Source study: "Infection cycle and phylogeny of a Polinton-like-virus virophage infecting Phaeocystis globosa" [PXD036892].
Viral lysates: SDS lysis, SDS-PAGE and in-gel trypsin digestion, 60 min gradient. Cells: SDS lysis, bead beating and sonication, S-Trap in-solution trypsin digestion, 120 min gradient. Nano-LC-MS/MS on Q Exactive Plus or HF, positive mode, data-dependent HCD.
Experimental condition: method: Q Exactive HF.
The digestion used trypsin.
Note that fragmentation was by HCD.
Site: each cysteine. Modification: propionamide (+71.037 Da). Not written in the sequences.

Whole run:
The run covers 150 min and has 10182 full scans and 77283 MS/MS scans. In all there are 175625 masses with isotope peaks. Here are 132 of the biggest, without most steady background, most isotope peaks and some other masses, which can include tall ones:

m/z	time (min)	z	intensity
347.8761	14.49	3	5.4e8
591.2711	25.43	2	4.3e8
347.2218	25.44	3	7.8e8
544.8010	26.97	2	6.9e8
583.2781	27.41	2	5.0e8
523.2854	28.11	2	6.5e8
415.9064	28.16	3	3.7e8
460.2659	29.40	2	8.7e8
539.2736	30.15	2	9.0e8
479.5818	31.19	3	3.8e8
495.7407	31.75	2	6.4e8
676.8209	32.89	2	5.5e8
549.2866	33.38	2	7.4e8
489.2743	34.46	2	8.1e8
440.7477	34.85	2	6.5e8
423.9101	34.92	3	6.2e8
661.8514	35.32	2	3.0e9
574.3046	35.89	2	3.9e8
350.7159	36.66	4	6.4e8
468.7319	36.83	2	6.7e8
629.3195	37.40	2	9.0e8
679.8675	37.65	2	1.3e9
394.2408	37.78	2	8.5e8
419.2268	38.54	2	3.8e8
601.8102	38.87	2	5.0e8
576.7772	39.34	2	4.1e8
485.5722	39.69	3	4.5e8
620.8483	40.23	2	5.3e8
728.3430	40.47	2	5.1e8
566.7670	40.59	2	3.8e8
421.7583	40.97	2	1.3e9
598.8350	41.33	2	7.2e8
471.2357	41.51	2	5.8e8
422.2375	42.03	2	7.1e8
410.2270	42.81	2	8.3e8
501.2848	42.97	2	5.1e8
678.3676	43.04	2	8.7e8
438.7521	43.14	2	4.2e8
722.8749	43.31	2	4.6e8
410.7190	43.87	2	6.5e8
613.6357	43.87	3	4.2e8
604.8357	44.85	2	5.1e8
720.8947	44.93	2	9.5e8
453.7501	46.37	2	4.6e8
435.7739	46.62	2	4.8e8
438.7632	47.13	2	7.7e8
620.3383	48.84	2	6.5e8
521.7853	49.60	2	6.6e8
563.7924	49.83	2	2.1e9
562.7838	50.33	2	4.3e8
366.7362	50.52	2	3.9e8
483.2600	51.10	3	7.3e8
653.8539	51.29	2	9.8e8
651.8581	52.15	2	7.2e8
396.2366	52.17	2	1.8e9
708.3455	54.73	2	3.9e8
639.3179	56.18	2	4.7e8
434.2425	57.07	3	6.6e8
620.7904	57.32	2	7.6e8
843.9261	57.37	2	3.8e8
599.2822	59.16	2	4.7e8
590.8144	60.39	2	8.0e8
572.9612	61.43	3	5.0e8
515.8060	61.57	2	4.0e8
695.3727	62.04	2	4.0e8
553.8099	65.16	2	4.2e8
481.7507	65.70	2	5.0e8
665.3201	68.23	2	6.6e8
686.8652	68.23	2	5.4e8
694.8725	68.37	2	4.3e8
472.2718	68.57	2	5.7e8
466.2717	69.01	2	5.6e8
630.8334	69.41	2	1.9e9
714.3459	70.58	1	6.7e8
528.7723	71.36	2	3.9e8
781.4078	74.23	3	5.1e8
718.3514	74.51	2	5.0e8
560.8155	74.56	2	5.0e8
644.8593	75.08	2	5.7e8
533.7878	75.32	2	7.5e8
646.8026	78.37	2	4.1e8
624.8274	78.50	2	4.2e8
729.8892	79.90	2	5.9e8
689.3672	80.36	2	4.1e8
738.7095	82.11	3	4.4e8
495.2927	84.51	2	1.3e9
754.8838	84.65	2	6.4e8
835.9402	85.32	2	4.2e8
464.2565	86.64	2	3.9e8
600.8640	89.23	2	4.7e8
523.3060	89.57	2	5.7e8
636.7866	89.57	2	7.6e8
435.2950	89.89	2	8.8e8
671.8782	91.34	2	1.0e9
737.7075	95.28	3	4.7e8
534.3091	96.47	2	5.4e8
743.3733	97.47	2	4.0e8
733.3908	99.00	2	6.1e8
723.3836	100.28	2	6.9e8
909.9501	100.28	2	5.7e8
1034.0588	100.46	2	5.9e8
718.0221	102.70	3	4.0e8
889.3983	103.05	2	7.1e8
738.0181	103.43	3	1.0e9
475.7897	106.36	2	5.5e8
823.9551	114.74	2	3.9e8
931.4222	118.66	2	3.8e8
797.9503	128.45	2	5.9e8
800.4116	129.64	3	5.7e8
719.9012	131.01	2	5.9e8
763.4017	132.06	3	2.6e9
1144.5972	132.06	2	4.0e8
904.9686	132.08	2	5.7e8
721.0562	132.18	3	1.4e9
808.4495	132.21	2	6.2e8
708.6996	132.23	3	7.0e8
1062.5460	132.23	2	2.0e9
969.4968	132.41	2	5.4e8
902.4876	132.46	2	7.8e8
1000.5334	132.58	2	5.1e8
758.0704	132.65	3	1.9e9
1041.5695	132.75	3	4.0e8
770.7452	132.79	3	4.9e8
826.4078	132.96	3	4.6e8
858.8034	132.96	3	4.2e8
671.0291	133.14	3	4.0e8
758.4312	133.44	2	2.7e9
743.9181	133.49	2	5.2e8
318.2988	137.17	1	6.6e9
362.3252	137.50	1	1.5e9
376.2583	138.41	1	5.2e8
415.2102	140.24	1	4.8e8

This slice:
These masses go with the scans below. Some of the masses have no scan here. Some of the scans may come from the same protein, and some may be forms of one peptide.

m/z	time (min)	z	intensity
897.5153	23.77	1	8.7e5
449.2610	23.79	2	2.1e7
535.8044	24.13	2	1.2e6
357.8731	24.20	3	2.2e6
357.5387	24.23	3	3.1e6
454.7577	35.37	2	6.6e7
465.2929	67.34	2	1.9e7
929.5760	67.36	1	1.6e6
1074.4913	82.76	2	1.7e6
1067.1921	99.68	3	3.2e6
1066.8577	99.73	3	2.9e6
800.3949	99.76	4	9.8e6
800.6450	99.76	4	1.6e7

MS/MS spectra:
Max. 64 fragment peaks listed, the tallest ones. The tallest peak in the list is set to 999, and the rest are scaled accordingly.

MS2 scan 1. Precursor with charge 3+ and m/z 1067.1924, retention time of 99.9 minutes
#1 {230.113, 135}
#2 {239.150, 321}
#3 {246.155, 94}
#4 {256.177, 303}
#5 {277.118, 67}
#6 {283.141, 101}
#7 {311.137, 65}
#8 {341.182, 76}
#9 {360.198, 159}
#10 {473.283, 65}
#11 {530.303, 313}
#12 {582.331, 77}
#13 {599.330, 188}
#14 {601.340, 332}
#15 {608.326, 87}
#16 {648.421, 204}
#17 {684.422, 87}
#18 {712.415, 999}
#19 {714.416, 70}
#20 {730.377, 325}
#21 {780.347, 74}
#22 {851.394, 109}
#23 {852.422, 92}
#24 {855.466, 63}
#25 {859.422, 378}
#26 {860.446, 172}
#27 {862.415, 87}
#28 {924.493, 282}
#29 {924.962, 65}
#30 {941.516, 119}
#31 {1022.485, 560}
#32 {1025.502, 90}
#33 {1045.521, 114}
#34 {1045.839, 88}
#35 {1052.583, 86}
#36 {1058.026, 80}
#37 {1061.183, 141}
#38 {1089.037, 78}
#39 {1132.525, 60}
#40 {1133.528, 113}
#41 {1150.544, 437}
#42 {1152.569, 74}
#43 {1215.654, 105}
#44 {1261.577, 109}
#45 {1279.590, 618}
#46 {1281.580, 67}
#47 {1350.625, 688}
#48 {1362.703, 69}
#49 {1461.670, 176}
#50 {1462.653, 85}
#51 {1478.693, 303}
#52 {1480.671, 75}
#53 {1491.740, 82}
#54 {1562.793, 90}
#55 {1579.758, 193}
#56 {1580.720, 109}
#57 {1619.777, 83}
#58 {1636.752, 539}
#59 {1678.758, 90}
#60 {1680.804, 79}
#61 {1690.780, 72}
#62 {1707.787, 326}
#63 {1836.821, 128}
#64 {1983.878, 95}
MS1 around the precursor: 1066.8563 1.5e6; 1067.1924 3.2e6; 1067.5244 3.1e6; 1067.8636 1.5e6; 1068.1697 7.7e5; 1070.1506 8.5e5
Peak identities: 230.11 = int TQ, 239.15 = b2-NH3, 246.16 = y2, 256.18 = b2, 277.12 = int FE, 283.14 = int YF-CO, 311.14 = int YF, 341.18 = int PDK, 360.20 = y3, 473.28 = y4, 530.30 = y5, 599.33 = b5, 601.34 = y6, 608.33 = b10++, 648.42 = b6-CH4SO, 684.42 = a6, 712.42 = b6, 730.38 = y7, 852.42 = b15-NH3++, 859.42 = y8, 924.49 = b8, 924.96 = b16++, 1022.49 = y9, 1045.52 = precursor-CH4SO+++, 1052.58 = b9, 1061.18 = precursor-NH3+++, 1089.04 = b19++, 1132.53 = y10-H2O, 1133.53 = y10-NH3, 1150.54 = y10, 1215.65 = b10, 1261.58 = y11-H2O, 1279.59 = y11, 1350.63 = y12, 1362.70 = b11, 1461.67 = y13-NH3, 1478.69 = y13, 1491.74 = b12, 1562.79 = b13, 1636.75 = y15, 1690.78 = y16-NH3, 1707.79 = y16, 1836.82 = y17, 1983.88 = y18
Proposed sequence: VRPM(ox)VLPDKYFEAGTQAEQYEEAGLNAR via the M+1 peak - 0.90; else VRP(ox)MVLPDKYFEAGTQAEQYEEAGLNAR via the M+1 peak - 0.10
Same sequence; the site is what is uncertain.

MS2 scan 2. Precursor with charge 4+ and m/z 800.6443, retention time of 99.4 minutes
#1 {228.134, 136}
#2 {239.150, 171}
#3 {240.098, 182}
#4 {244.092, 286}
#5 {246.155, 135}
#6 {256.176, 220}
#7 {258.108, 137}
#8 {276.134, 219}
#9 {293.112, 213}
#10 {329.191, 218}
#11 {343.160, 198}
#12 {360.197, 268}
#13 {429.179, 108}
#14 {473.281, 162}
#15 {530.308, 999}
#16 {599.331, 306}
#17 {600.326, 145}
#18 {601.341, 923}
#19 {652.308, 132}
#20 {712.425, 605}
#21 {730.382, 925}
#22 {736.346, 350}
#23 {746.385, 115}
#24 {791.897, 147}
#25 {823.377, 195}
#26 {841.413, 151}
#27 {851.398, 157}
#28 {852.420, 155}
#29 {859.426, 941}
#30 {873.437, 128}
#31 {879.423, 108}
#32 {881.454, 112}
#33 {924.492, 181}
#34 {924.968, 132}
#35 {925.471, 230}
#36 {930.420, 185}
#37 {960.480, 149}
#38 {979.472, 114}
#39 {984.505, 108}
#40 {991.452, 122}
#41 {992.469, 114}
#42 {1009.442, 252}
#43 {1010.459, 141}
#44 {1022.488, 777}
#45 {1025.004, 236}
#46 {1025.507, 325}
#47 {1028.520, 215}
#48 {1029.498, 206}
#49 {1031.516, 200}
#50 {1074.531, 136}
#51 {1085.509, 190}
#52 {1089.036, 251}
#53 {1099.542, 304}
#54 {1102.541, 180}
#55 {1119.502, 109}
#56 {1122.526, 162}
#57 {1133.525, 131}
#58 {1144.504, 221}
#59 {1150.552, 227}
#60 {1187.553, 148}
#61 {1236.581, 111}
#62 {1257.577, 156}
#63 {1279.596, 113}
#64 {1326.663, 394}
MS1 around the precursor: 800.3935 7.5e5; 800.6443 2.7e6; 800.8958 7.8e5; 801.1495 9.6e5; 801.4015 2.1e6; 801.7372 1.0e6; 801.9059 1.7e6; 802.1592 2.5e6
Peak identities: 228.13 = int LN, 239.15 = b2-NH3, 240.10 = int EQ-H2O, 246.16 = y2, 256.18 = b2, 258.11 = int EQ, 293.11 = int YE, 360.20 = y3, 473.28 = y4, 530.31 = y5, 599.33 = b5, 601.34 = y6, 712.43 = b6, 730.38 = y7, 746.39 = b12++, 841.41 = y8-H2O, 852.42 = b15-NH3++, 859.43 = y8, 924.49 = b8, 924.97 = b16++, 925.47 = b16++ isotope, 960.48 = b17++, 1022.49 = y9, 1025.00 = b18++, 1025.51 = b18++ isotope, 1089.04 = b19++, 1133.53 = y10-NH3, 1150.55 = y10, 1279.60 = y11
Proposed sequence: VRPM(ox)VLPDKYFEAGTQAEQYEEAGLNAR via the M+1 peak - 0.90; else VRP(ox)MVLPDKYFEAGTQAEQYEEAGLNAR via the M+1 peak - 0.10
Same sequence; the site is what is uncertain.

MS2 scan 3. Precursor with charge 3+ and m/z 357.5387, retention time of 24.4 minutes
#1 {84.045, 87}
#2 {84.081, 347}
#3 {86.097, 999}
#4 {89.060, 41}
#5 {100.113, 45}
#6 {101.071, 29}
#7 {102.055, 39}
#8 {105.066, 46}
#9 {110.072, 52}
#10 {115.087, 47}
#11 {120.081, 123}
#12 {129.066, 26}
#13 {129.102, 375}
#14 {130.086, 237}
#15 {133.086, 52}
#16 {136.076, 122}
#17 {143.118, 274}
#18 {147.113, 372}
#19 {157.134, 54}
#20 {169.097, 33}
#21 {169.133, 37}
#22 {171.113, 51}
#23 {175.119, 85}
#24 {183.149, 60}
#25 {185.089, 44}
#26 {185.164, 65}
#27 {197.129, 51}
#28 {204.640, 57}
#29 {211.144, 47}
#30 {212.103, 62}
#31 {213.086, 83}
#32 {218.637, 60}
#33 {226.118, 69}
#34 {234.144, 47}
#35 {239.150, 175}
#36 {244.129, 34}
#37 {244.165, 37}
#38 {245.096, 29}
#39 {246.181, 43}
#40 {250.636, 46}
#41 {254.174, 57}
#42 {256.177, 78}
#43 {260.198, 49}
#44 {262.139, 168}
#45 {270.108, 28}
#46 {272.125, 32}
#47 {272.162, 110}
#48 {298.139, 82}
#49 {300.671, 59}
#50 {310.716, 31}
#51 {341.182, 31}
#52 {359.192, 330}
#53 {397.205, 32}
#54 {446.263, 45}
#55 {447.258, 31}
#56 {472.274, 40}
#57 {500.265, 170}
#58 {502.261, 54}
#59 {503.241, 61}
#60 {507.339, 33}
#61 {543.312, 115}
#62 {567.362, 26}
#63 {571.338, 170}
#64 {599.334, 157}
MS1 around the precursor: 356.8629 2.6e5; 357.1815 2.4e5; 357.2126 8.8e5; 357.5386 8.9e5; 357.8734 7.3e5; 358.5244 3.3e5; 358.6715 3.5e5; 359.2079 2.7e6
Peak identities: 84.08 = imm K-NH3, 86.10 = imm L/I, 120.08 = b2-NH3++, 129.10 = y1-H2O, 130.09 = y1-NH3, 147.11 = y1, 183.15 = int LP-CO, 211.14 = int LP, 213.09 = int PD, 239.15 = b2-NH3, 244.13 = y2-H2O, 245.10 = int PM(ox), 250.64 = b4++, 256.18 = b2, 262.14 = y2, 341.18 = y3-H2O, 359.19 = y3, 472.27 = y4, 500.27 = b4, 571.34 = y5, 599.33 = b5
Proposed sequence: VRPM(ox)VLPDK - 0.99

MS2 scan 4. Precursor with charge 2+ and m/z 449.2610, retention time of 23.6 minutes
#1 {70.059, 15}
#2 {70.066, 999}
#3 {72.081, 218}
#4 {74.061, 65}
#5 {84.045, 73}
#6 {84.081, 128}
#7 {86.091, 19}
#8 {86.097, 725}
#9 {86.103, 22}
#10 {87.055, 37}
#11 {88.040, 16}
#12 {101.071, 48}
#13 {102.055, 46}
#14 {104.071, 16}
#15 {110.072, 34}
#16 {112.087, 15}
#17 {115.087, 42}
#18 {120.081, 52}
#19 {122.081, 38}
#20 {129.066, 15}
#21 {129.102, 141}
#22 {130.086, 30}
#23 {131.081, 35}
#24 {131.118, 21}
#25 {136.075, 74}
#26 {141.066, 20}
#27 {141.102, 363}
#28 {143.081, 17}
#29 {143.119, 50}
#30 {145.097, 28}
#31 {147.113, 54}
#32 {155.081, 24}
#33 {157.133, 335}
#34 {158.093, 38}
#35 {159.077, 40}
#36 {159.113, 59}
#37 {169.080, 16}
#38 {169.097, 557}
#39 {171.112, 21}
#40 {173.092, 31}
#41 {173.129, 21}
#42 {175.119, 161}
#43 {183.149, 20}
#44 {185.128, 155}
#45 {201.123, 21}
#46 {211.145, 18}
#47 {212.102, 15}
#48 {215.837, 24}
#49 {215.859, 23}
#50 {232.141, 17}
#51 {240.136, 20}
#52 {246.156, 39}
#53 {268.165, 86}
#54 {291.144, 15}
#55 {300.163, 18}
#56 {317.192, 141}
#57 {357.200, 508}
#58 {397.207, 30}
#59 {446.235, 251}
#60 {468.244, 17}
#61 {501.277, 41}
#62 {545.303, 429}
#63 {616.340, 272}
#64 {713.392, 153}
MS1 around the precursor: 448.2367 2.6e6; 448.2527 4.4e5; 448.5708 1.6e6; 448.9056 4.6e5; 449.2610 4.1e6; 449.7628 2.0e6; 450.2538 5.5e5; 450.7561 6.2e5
Peak identities: 70.07 = imm P, 72.08 = imm V, 84.05 = imm E-H2O, 86.10 = imm L/I, 102.06 = imm E, 112.09 = imm R-NH3, 115.09 = int AA-CO, 141.10 = int AP-CO, 143.08 = int AA, 143.12 = int AV-CO, 157.13 = a2, 158.09 = y1-NH3, 169.10 = int AP, 171.11 = int AV, 175.12 = y1, 185.13 = b2, 240.14 = int APA, 246.16 = y2, 268.17 = int PAV, 300.16 = y3-NH3, 317.19 = y3, 357.20 = y7++, 397.21 = int PAVE, 446.24 = y4, 468.24 = int PAVEA, 545.30 = y5, 616.34 = y6, 713.39 = y7
Proposed sequence: LAPAVEAAR - 0.99

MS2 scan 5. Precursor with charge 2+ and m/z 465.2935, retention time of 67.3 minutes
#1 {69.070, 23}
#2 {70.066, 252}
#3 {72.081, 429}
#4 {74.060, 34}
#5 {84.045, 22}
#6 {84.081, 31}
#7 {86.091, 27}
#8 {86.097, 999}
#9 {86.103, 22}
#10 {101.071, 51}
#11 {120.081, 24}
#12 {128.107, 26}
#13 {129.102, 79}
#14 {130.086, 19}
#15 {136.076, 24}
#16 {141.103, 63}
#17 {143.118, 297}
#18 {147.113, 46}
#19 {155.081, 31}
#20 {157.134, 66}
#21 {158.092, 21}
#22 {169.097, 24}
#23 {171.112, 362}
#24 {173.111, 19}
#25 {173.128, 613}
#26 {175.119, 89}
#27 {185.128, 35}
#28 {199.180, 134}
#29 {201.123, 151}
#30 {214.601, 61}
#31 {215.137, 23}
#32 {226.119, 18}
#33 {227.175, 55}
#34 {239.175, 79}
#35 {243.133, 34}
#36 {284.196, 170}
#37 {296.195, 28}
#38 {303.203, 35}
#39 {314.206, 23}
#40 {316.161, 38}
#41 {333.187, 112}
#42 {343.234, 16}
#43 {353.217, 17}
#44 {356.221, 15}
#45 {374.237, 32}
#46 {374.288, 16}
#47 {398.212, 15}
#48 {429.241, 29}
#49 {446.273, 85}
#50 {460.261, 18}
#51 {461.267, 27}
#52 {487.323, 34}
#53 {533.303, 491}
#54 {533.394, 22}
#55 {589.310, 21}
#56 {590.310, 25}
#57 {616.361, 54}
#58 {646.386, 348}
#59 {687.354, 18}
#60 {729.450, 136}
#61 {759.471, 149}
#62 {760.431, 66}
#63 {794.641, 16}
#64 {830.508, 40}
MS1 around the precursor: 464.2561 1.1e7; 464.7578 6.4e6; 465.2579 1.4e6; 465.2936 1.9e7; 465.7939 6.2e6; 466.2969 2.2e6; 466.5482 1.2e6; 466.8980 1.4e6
Peak identities: 72.08 = imm V, 74.06 = imm T, 86.10 = imm L/I, 143.12 = a2, 157.13 = int AI-CO, 158.09 = y1-NH3, 171.11 = b2, 175.12 = y1, 185.13 = int AI, 199.18 = int IL-CO, 227.18 = int IL, 284.20 = b3, 316.16 = y3-NH3, 333.19 = y3, 429.24 = y4-NH3, 446.27 = y4, 533.30 = y5, 646.39 = y6, 759.47 = y7, 830.51 = y8
Proposed sequence: VAILSIGTR - 0.99
Probable co-eluting peptide: TVLELAGVK, charge 2, m/z 465.29; its peaks: 147.11 = y1, 201.12 = b2, 303.20 = y3, 314.21 = b3, 374.24 = y4, 487.32 = y5, 616.36 = y6, 729.45 = y7

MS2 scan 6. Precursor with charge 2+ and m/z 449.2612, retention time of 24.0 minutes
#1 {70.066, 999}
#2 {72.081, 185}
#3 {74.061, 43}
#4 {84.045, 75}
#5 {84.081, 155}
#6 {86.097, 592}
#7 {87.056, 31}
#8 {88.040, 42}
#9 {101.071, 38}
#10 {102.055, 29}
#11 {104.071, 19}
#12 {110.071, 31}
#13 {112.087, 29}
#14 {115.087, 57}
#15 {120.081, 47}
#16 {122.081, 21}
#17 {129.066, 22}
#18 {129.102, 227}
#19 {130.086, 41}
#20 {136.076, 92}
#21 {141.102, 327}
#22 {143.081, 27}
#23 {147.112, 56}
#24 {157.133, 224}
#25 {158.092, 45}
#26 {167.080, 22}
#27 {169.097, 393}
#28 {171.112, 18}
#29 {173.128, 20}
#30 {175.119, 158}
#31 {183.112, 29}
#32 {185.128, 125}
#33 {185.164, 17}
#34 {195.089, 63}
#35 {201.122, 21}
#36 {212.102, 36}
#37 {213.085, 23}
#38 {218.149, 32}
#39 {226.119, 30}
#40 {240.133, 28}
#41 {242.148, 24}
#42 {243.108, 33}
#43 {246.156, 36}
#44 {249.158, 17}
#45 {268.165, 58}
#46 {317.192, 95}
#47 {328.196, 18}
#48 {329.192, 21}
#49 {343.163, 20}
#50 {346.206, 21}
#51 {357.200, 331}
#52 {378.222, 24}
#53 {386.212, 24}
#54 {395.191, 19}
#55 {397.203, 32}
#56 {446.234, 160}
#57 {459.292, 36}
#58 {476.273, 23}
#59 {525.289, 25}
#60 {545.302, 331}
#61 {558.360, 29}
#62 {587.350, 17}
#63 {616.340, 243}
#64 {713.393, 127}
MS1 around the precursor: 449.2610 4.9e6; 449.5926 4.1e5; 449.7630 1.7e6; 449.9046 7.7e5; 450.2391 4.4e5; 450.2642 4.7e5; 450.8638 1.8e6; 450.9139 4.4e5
The same precursor as scan 4 and at about the same time. The peaks in common include that scan's y1, y2, y3, y4, y5, y6, y7 and y7++.
Peak identities: 70.07 = imm P, 72.08 = imm V, 84.05 = imm E-H2O, 86.10 = imm L/I, 102.06 = imm E, 112.09 = imm R-NH3, 115.09 = int AA-CO, 141.10 = int AP-CO, 143.08 = int AA, 157.13 = a2, 158.09 = y1-NH3, 169.10 = int AP, 171.11 = int AV, 175.12 = y1, 185.13 = b2, 240.13 = int APA, 246.16 = y2, 268.17 = int PAV, 317.19 = y3, 357.20 = y7++, 446.23 = y4, 545.30 = y5, 616.34 = y6, 713.39 = y7
Proposed sequence: LAPAVEAAR - 0.99

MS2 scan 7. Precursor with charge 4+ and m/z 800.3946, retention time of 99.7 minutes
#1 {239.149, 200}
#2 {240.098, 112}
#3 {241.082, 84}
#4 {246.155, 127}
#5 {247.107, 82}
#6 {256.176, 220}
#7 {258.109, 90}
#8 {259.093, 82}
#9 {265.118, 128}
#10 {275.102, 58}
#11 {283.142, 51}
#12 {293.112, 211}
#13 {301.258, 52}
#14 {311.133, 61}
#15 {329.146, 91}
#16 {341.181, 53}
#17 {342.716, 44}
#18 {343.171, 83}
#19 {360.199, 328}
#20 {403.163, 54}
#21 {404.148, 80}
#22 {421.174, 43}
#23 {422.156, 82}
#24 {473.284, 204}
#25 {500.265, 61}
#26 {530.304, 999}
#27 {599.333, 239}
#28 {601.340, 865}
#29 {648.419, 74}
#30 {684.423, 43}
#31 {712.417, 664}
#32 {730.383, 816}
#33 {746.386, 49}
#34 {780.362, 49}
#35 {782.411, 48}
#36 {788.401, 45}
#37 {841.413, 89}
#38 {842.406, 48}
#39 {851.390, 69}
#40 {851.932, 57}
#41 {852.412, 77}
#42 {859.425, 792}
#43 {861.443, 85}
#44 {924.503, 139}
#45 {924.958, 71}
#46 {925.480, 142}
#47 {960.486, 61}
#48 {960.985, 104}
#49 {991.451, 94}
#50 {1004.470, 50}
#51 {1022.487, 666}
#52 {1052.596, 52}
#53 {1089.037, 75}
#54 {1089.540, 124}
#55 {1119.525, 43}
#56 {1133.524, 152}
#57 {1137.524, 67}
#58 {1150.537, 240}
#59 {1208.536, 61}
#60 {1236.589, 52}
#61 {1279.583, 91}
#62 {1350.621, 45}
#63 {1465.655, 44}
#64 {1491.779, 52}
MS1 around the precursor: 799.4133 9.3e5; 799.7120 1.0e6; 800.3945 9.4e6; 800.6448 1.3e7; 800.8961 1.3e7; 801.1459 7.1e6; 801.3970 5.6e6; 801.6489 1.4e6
Compared with scan 3, the neutral mass is about 2127.96 Da heavier. The peaks in common include scan 3's b2, b4 and b5.
Peak identities: 239.15 = b2-NH3, 240.10 = int EQ-H2O, 241.08 = int EE-H2O, 246.16 = y2, 256.18 = b2, 258.11 = int EQ, 259.09 = int EE, 265.12 = int YE-CO, 275.10 = int YE-H2O, 293.11 = int YE, 311.13 = int QAE-H2O, 329.15 = int QAE, 341.18 = int PDK, 343.17 = y3-NH3, 360.20 = y3, 403.16 = int EQY-H2O, 404.15 = int YEE-H2O, 421.17 = int EQY, 422.16 = int YEE, 473.28 = y4, 500.27 = b4, 530.30 = y5, 599.33 = b5, 601.34 = y6, 648.42 = b6-CH4SO, 684.42 = a6, 712.42 = b6, 730.38 = y7, 746.39 = b12++, 841.41 = y8-H2O, 842.41 = y8-NH3, 851.93 = b15-H2O++, 859.43 = y8, 924.50 = b8, 960.49 = b17++, 960.99 = b17++ isotope, 1004.47 = y9-H2O, 1022.49 = y9, 1052.60 = b9, 1089.04 = b19++, 1089.54 = b19++ isotope, 1133.52 = y10-NH3, 1150.54 = y10, 1279.58 = y11, 1350.62 = y12
Proposed sequence: VRPM(ox)VLPDKYFEAGTQAEQYEEAGLNAR - 0.99

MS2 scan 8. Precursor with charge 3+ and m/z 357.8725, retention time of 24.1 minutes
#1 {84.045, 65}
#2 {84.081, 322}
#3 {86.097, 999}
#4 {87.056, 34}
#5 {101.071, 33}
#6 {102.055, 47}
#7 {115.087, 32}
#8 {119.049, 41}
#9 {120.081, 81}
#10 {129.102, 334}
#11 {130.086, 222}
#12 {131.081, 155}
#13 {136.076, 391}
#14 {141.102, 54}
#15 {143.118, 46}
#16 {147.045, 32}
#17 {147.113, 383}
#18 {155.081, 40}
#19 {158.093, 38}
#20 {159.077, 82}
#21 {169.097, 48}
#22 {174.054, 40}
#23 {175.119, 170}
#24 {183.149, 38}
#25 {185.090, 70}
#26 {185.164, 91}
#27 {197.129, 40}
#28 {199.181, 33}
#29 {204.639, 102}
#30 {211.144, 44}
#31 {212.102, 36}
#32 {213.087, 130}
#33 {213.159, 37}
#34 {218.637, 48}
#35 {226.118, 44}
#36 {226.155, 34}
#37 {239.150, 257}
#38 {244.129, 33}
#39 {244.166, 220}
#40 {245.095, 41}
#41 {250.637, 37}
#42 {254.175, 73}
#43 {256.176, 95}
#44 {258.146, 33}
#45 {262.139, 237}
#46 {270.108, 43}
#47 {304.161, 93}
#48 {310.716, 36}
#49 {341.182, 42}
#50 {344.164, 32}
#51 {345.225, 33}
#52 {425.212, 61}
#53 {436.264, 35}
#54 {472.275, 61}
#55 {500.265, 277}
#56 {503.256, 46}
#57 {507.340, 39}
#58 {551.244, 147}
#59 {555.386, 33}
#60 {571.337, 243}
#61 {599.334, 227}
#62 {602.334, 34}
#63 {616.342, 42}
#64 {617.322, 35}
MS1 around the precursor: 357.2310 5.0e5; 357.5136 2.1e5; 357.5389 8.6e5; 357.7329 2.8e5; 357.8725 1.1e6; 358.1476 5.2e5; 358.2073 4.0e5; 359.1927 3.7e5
Peak identities: 84.08 = imm K-NH3, 86.10 = imm L/I, 120.08 = b2-NH3++, 129.10 = y1-H2O, 130.09 = y1-NH3, 147.11 = y1, 183.15 = int LP-CO, 185.09 = int PD-CO, 185.16 = int VL-CO, 211.14 = int LP, 213.09 = int PD, 213.16 = int VL, 239.15 = b2-NH3, 244.13 = y2-H2O, 245.10 = int PM(ox), 250.64 = b4++, 256.18 = b2, 262.14 = y2, 341.18 = y3-H2O, 344.16 = int PM(ox)V, 436.26 = b4-CH4SO, 472.28 = y4, 500.27 = b4, 571.34 = a5, 599.33 = b5
Proposed sequence: VRPM(ox)VLPDK via the M+1 peak - 0.90; else VRP(ox)MVLPDK via the M+1 peak - 0.10
Same sequence; the site is what is uncertain.

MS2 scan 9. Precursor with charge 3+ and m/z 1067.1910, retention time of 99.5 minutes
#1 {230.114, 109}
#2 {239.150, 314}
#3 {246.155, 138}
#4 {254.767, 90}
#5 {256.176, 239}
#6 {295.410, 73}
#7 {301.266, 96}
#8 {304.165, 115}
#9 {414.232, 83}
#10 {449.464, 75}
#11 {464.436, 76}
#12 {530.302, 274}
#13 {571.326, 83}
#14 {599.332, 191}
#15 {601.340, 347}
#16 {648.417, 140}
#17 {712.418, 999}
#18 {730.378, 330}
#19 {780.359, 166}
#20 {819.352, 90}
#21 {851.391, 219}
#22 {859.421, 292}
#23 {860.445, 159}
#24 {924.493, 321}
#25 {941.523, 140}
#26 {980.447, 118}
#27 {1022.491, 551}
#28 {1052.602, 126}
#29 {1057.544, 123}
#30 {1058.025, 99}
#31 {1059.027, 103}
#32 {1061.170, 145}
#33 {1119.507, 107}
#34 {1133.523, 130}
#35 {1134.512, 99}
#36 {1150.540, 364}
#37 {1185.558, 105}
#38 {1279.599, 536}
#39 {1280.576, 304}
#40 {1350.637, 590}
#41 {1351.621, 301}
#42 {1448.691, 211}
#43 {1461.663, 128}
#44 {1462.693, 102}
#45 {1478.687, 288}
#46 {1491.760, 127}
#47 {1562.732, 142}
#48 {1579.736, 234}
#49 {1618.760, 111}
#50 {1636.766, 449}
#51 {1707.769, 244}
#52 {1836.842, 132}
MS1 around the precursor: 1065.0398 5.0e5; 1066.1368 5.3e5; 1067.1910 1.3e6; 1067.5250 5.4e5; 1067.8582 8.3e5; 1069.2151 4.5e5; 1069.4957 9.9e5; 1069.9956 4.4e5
Peak identities: 230.11 = int TQ, 239.15 = b2-NH3, 246.16 = y2, 256.18 = b2, 530.30 = y5, 599.33 = b5, 601.34 = y6, 648.42 = b6-CH4SO, 712.42 = b6, 730.38 = y7, 780.36 = int PDKYFE, 859.42 = y8, 924.49 = b8, 1022.49 = y9, 1052.60 = b9, 1061.17 = precursor-NH3+++, 1133.52 = y10-NH3, 1150.54 = y10, 1279.60 = y11, 1350.64 = y12, 1461.66 = y13-NH3, 1478.69 = y13, 1491.76 = b12, 1562.73 = y14-NH3, 1579.74 = y14, 1618.76 = y15-H2O, 1636.77 = y15, 1707.77 = y16, 1836.84 = y17
Proposed sequence: VRPM(ox)VLPDKYFEAGTQAEQYEEAGLNAR via the M+1 peak - 0.90; else VRP(ox)MVLPDKYFEAGTQAEQYEEAGLNAR via the M+1 peak - 0.10
Same sequence; the site is what is uncertain.

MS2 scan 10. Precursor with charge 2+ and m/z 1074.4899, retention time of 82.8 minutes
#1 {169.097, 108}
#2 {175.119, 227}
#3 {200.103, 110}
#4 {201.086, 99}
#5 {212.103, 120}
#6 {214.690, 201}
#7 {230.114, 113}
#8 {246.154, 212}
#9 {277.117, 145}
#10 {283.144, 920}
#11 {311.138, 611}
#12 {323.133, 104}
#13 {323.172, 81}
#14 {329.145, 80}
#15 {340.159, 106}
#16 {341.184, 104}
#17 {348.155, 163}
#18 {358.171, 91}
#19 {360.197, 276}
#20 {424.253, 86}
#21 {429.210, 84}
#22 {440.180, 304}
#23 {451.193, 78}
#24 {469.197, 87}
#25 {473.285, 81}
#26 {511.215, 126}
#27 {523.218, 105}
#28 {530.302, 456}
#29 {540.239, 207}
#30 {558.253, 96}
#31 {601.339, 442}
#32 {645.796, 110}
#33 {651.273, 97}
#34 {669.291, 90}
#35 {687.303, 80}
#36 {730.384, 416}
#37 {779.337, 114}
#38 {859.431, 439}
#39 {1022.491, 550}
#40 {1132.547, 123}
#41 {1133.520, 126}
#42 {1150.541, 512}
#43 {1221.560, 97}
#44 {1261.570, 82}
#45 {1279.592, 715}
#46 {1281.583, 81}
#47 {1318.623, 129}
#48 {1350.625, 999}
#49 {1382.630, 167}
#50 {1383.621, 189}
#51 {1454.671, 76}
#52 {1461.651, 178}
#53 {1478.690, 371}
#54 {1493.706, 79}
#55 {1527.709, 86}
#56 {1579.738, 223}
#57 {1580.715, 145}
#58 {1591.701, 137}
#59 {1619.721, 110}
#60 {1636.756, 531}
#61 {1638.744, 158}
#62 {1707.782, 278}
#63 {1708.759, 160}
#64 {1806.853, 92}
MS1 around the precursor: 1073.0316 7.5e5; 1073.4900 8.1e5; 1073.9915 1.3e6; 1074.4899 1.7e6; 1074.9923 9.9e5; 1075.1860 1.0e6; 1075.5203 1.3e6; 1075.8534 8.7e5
Peak identities: 175.12 = y1, 200.10 = int QA, 201.09 = int EA, 212.10 = int TQ-H2O, 230.11 = int TQ, 246.15 = y2, 277.12 = int FE, 283.14 = a2, 311.14 = b2, 329.15 = int QAE, 348.16 = int FEA, 358.17 = int AGTQ, 360.20 = y3, 440.18 = b3, 473.29 = y4, 511.22 = b4, 530.30 = y5, 601.34 = y6, 651.27 = b6-H2O, 669.29 = b6, 730.38 = y7, 779.34 = b7-H2O, 859.43 = y8, 1022.49 = y9, 1132.55 = y10-H2O, 1133.52 = y10-NH3, 1150.54 = y10, 1261.57 = y11-H2O, 1279.59 = y11, 1350.63 = y12, 1461.65 = y13-NH3, 1478.69 = y13, 1579.74 = y14, 1619.72 = y15-NH3, 1636.76 = y15, 1707.78 = y16
Proposed sequence: YFEAGTQAEQYEEAGLNAR via the M+1 peak - 0.99

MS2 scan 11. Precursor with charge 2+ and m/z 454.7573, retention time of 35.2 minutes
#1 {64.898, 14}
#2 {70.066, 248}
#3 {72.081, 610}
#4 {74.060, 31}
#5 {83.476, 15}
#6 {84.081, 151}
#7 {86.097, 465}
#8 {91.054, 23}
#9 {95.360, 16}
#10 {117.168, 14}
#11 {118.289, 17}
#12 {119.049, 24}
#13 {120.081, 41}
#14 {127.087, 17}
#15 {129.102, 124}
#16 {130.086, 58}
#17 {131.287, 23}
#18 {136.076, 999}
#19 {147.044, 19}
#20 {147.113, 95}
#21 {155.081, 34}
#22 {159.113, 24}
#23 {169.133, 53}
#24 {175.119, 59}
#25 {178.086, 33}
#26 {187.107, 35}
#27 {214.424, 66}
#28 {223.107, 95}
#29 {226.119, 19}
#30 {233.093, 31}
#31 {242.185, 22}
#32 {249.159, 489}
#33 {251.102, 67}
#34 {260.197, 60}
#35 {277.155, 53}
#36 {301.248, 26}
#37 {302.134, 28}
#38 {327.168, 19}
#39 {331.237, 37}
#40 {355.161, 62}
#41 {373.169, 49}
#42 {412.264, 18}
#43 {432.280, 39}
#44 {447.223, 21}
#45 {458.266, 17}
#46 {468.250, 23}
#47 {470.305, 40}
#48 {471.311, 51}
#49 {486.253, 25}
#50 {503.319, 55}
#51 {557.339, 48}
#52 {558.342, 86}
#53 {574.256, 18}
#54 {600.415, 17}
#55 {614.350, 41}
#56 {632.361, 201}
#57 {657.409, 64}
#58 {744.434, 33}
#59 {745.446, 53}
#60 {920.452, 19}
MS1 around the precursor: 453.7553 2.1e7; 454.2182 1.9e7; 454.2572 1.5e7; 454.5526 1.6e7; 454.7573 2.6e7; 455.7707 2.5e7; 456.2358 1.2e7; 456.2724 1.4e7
Peak identities: 74.06 = imm T, 84.08 = imm K-NH3, 86.10 = imm L/I, 129.10 = y1-H2O, 130.09 = y1-NH3, 136.08 = imm Y, 147.11 = y1, 242.19 = y2-H2O, 249.16 = a2, 260.20 = y2, 277.16 = b2, 302.13 = int EAT, 331.24 = y3, 373.17 = int EATA, 432.28 = y4, 503.32 = y5, 614.35 = y6-H2O, 632.36 = y6, 745.45 = y7
Proposed sequence: YIEATALK - 0.99

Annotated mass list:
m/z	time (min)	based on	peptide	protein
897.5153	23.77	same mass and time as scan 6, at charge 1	LAPAVEAAR	1-deoxy-D-xylulose-5-phosphate synthase (A0A7S0HD10)
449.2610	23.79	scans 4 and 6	LAPAVEAAR	1-deoxy-D-xylulose-5-phosphate synthase (A0A7S0HD10)
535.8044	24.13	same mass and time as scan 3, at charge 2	VRPM(ox)VLPDK	1-deoxy-D-xylulose-5-phosphate synthase (A0A7S0HD10)
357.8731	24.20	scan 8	VRPM(ox)VLPDK via the M+1 peak (site uncertain)	1-deoxy-D-xylulose-5-phosphate synthase (A0A7S0HD10)
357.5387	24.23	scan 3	VRPM(ox)VLPDK	1-deoxy-D-xylulose-5-phosphate synthase (A0A7S0HD10)
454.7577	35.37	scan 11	YIEATALK	1-deoxy-D-xylulose-5-phosphate synthase (A0A7S0HD10)
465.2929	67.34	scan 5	VAILSIGTR	1-deoxy-D-xylulose-5-phosphate synthase (A0A7S0HD10)
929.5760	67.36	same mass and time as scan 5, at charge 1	VAILSIGTR	1-deoxy-D-xylulose-5-phosphate synthase (A0A7S0HD10)
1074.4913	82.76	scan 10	YFEAGTQAEQYEEAGLNAR via the M+1 peak	1-deoxy-D-xylulose-5-phosphate synthase (A0A7S0HD10)
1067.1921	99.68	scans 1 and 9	VRPM(ox)VLPDKYFEAGTQAEQYEEAGLNAR via the M+1 peak (site uncertain)	1-deoxy-D-xylulose-5-phosphate synthase (A0A7S0HD10)
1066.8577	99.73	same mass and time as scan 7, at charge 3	VRPM(ox)VLPDKYFEAGTQAEQYEEAGLNAR	1-deoxy-D-xylulose-5-phosphate synthase (A0A7S0HD10)
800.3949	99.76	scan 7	VRPM(ox)VLPDKYFEAGTQAEQYEEAGLNAR	1-deoxy-D-xylulose-5-phosphate synthase (A0A7S0HD10)
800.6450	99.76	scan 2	VRPM(ox)VLPDKYFEAGTQAEQYEEAGLNAR via the M+1 peak (site uncertain)	1-deoxy-D-xylulose-5-phosphate synthase (A0A7S0HD10)

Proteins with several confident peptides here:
- Scans 1, 2, 3, 4, 5, 6, 7, 8, 9, 10 and 11: 6 peptides of 1-deoxy-D-xylulose-5-phosphate synthase (PANT1444_LOCUS1843, A0A7S0HD10, Phaeocystis antarctica). These scans cover residues 584-601 and 670-705 of its 727 residues.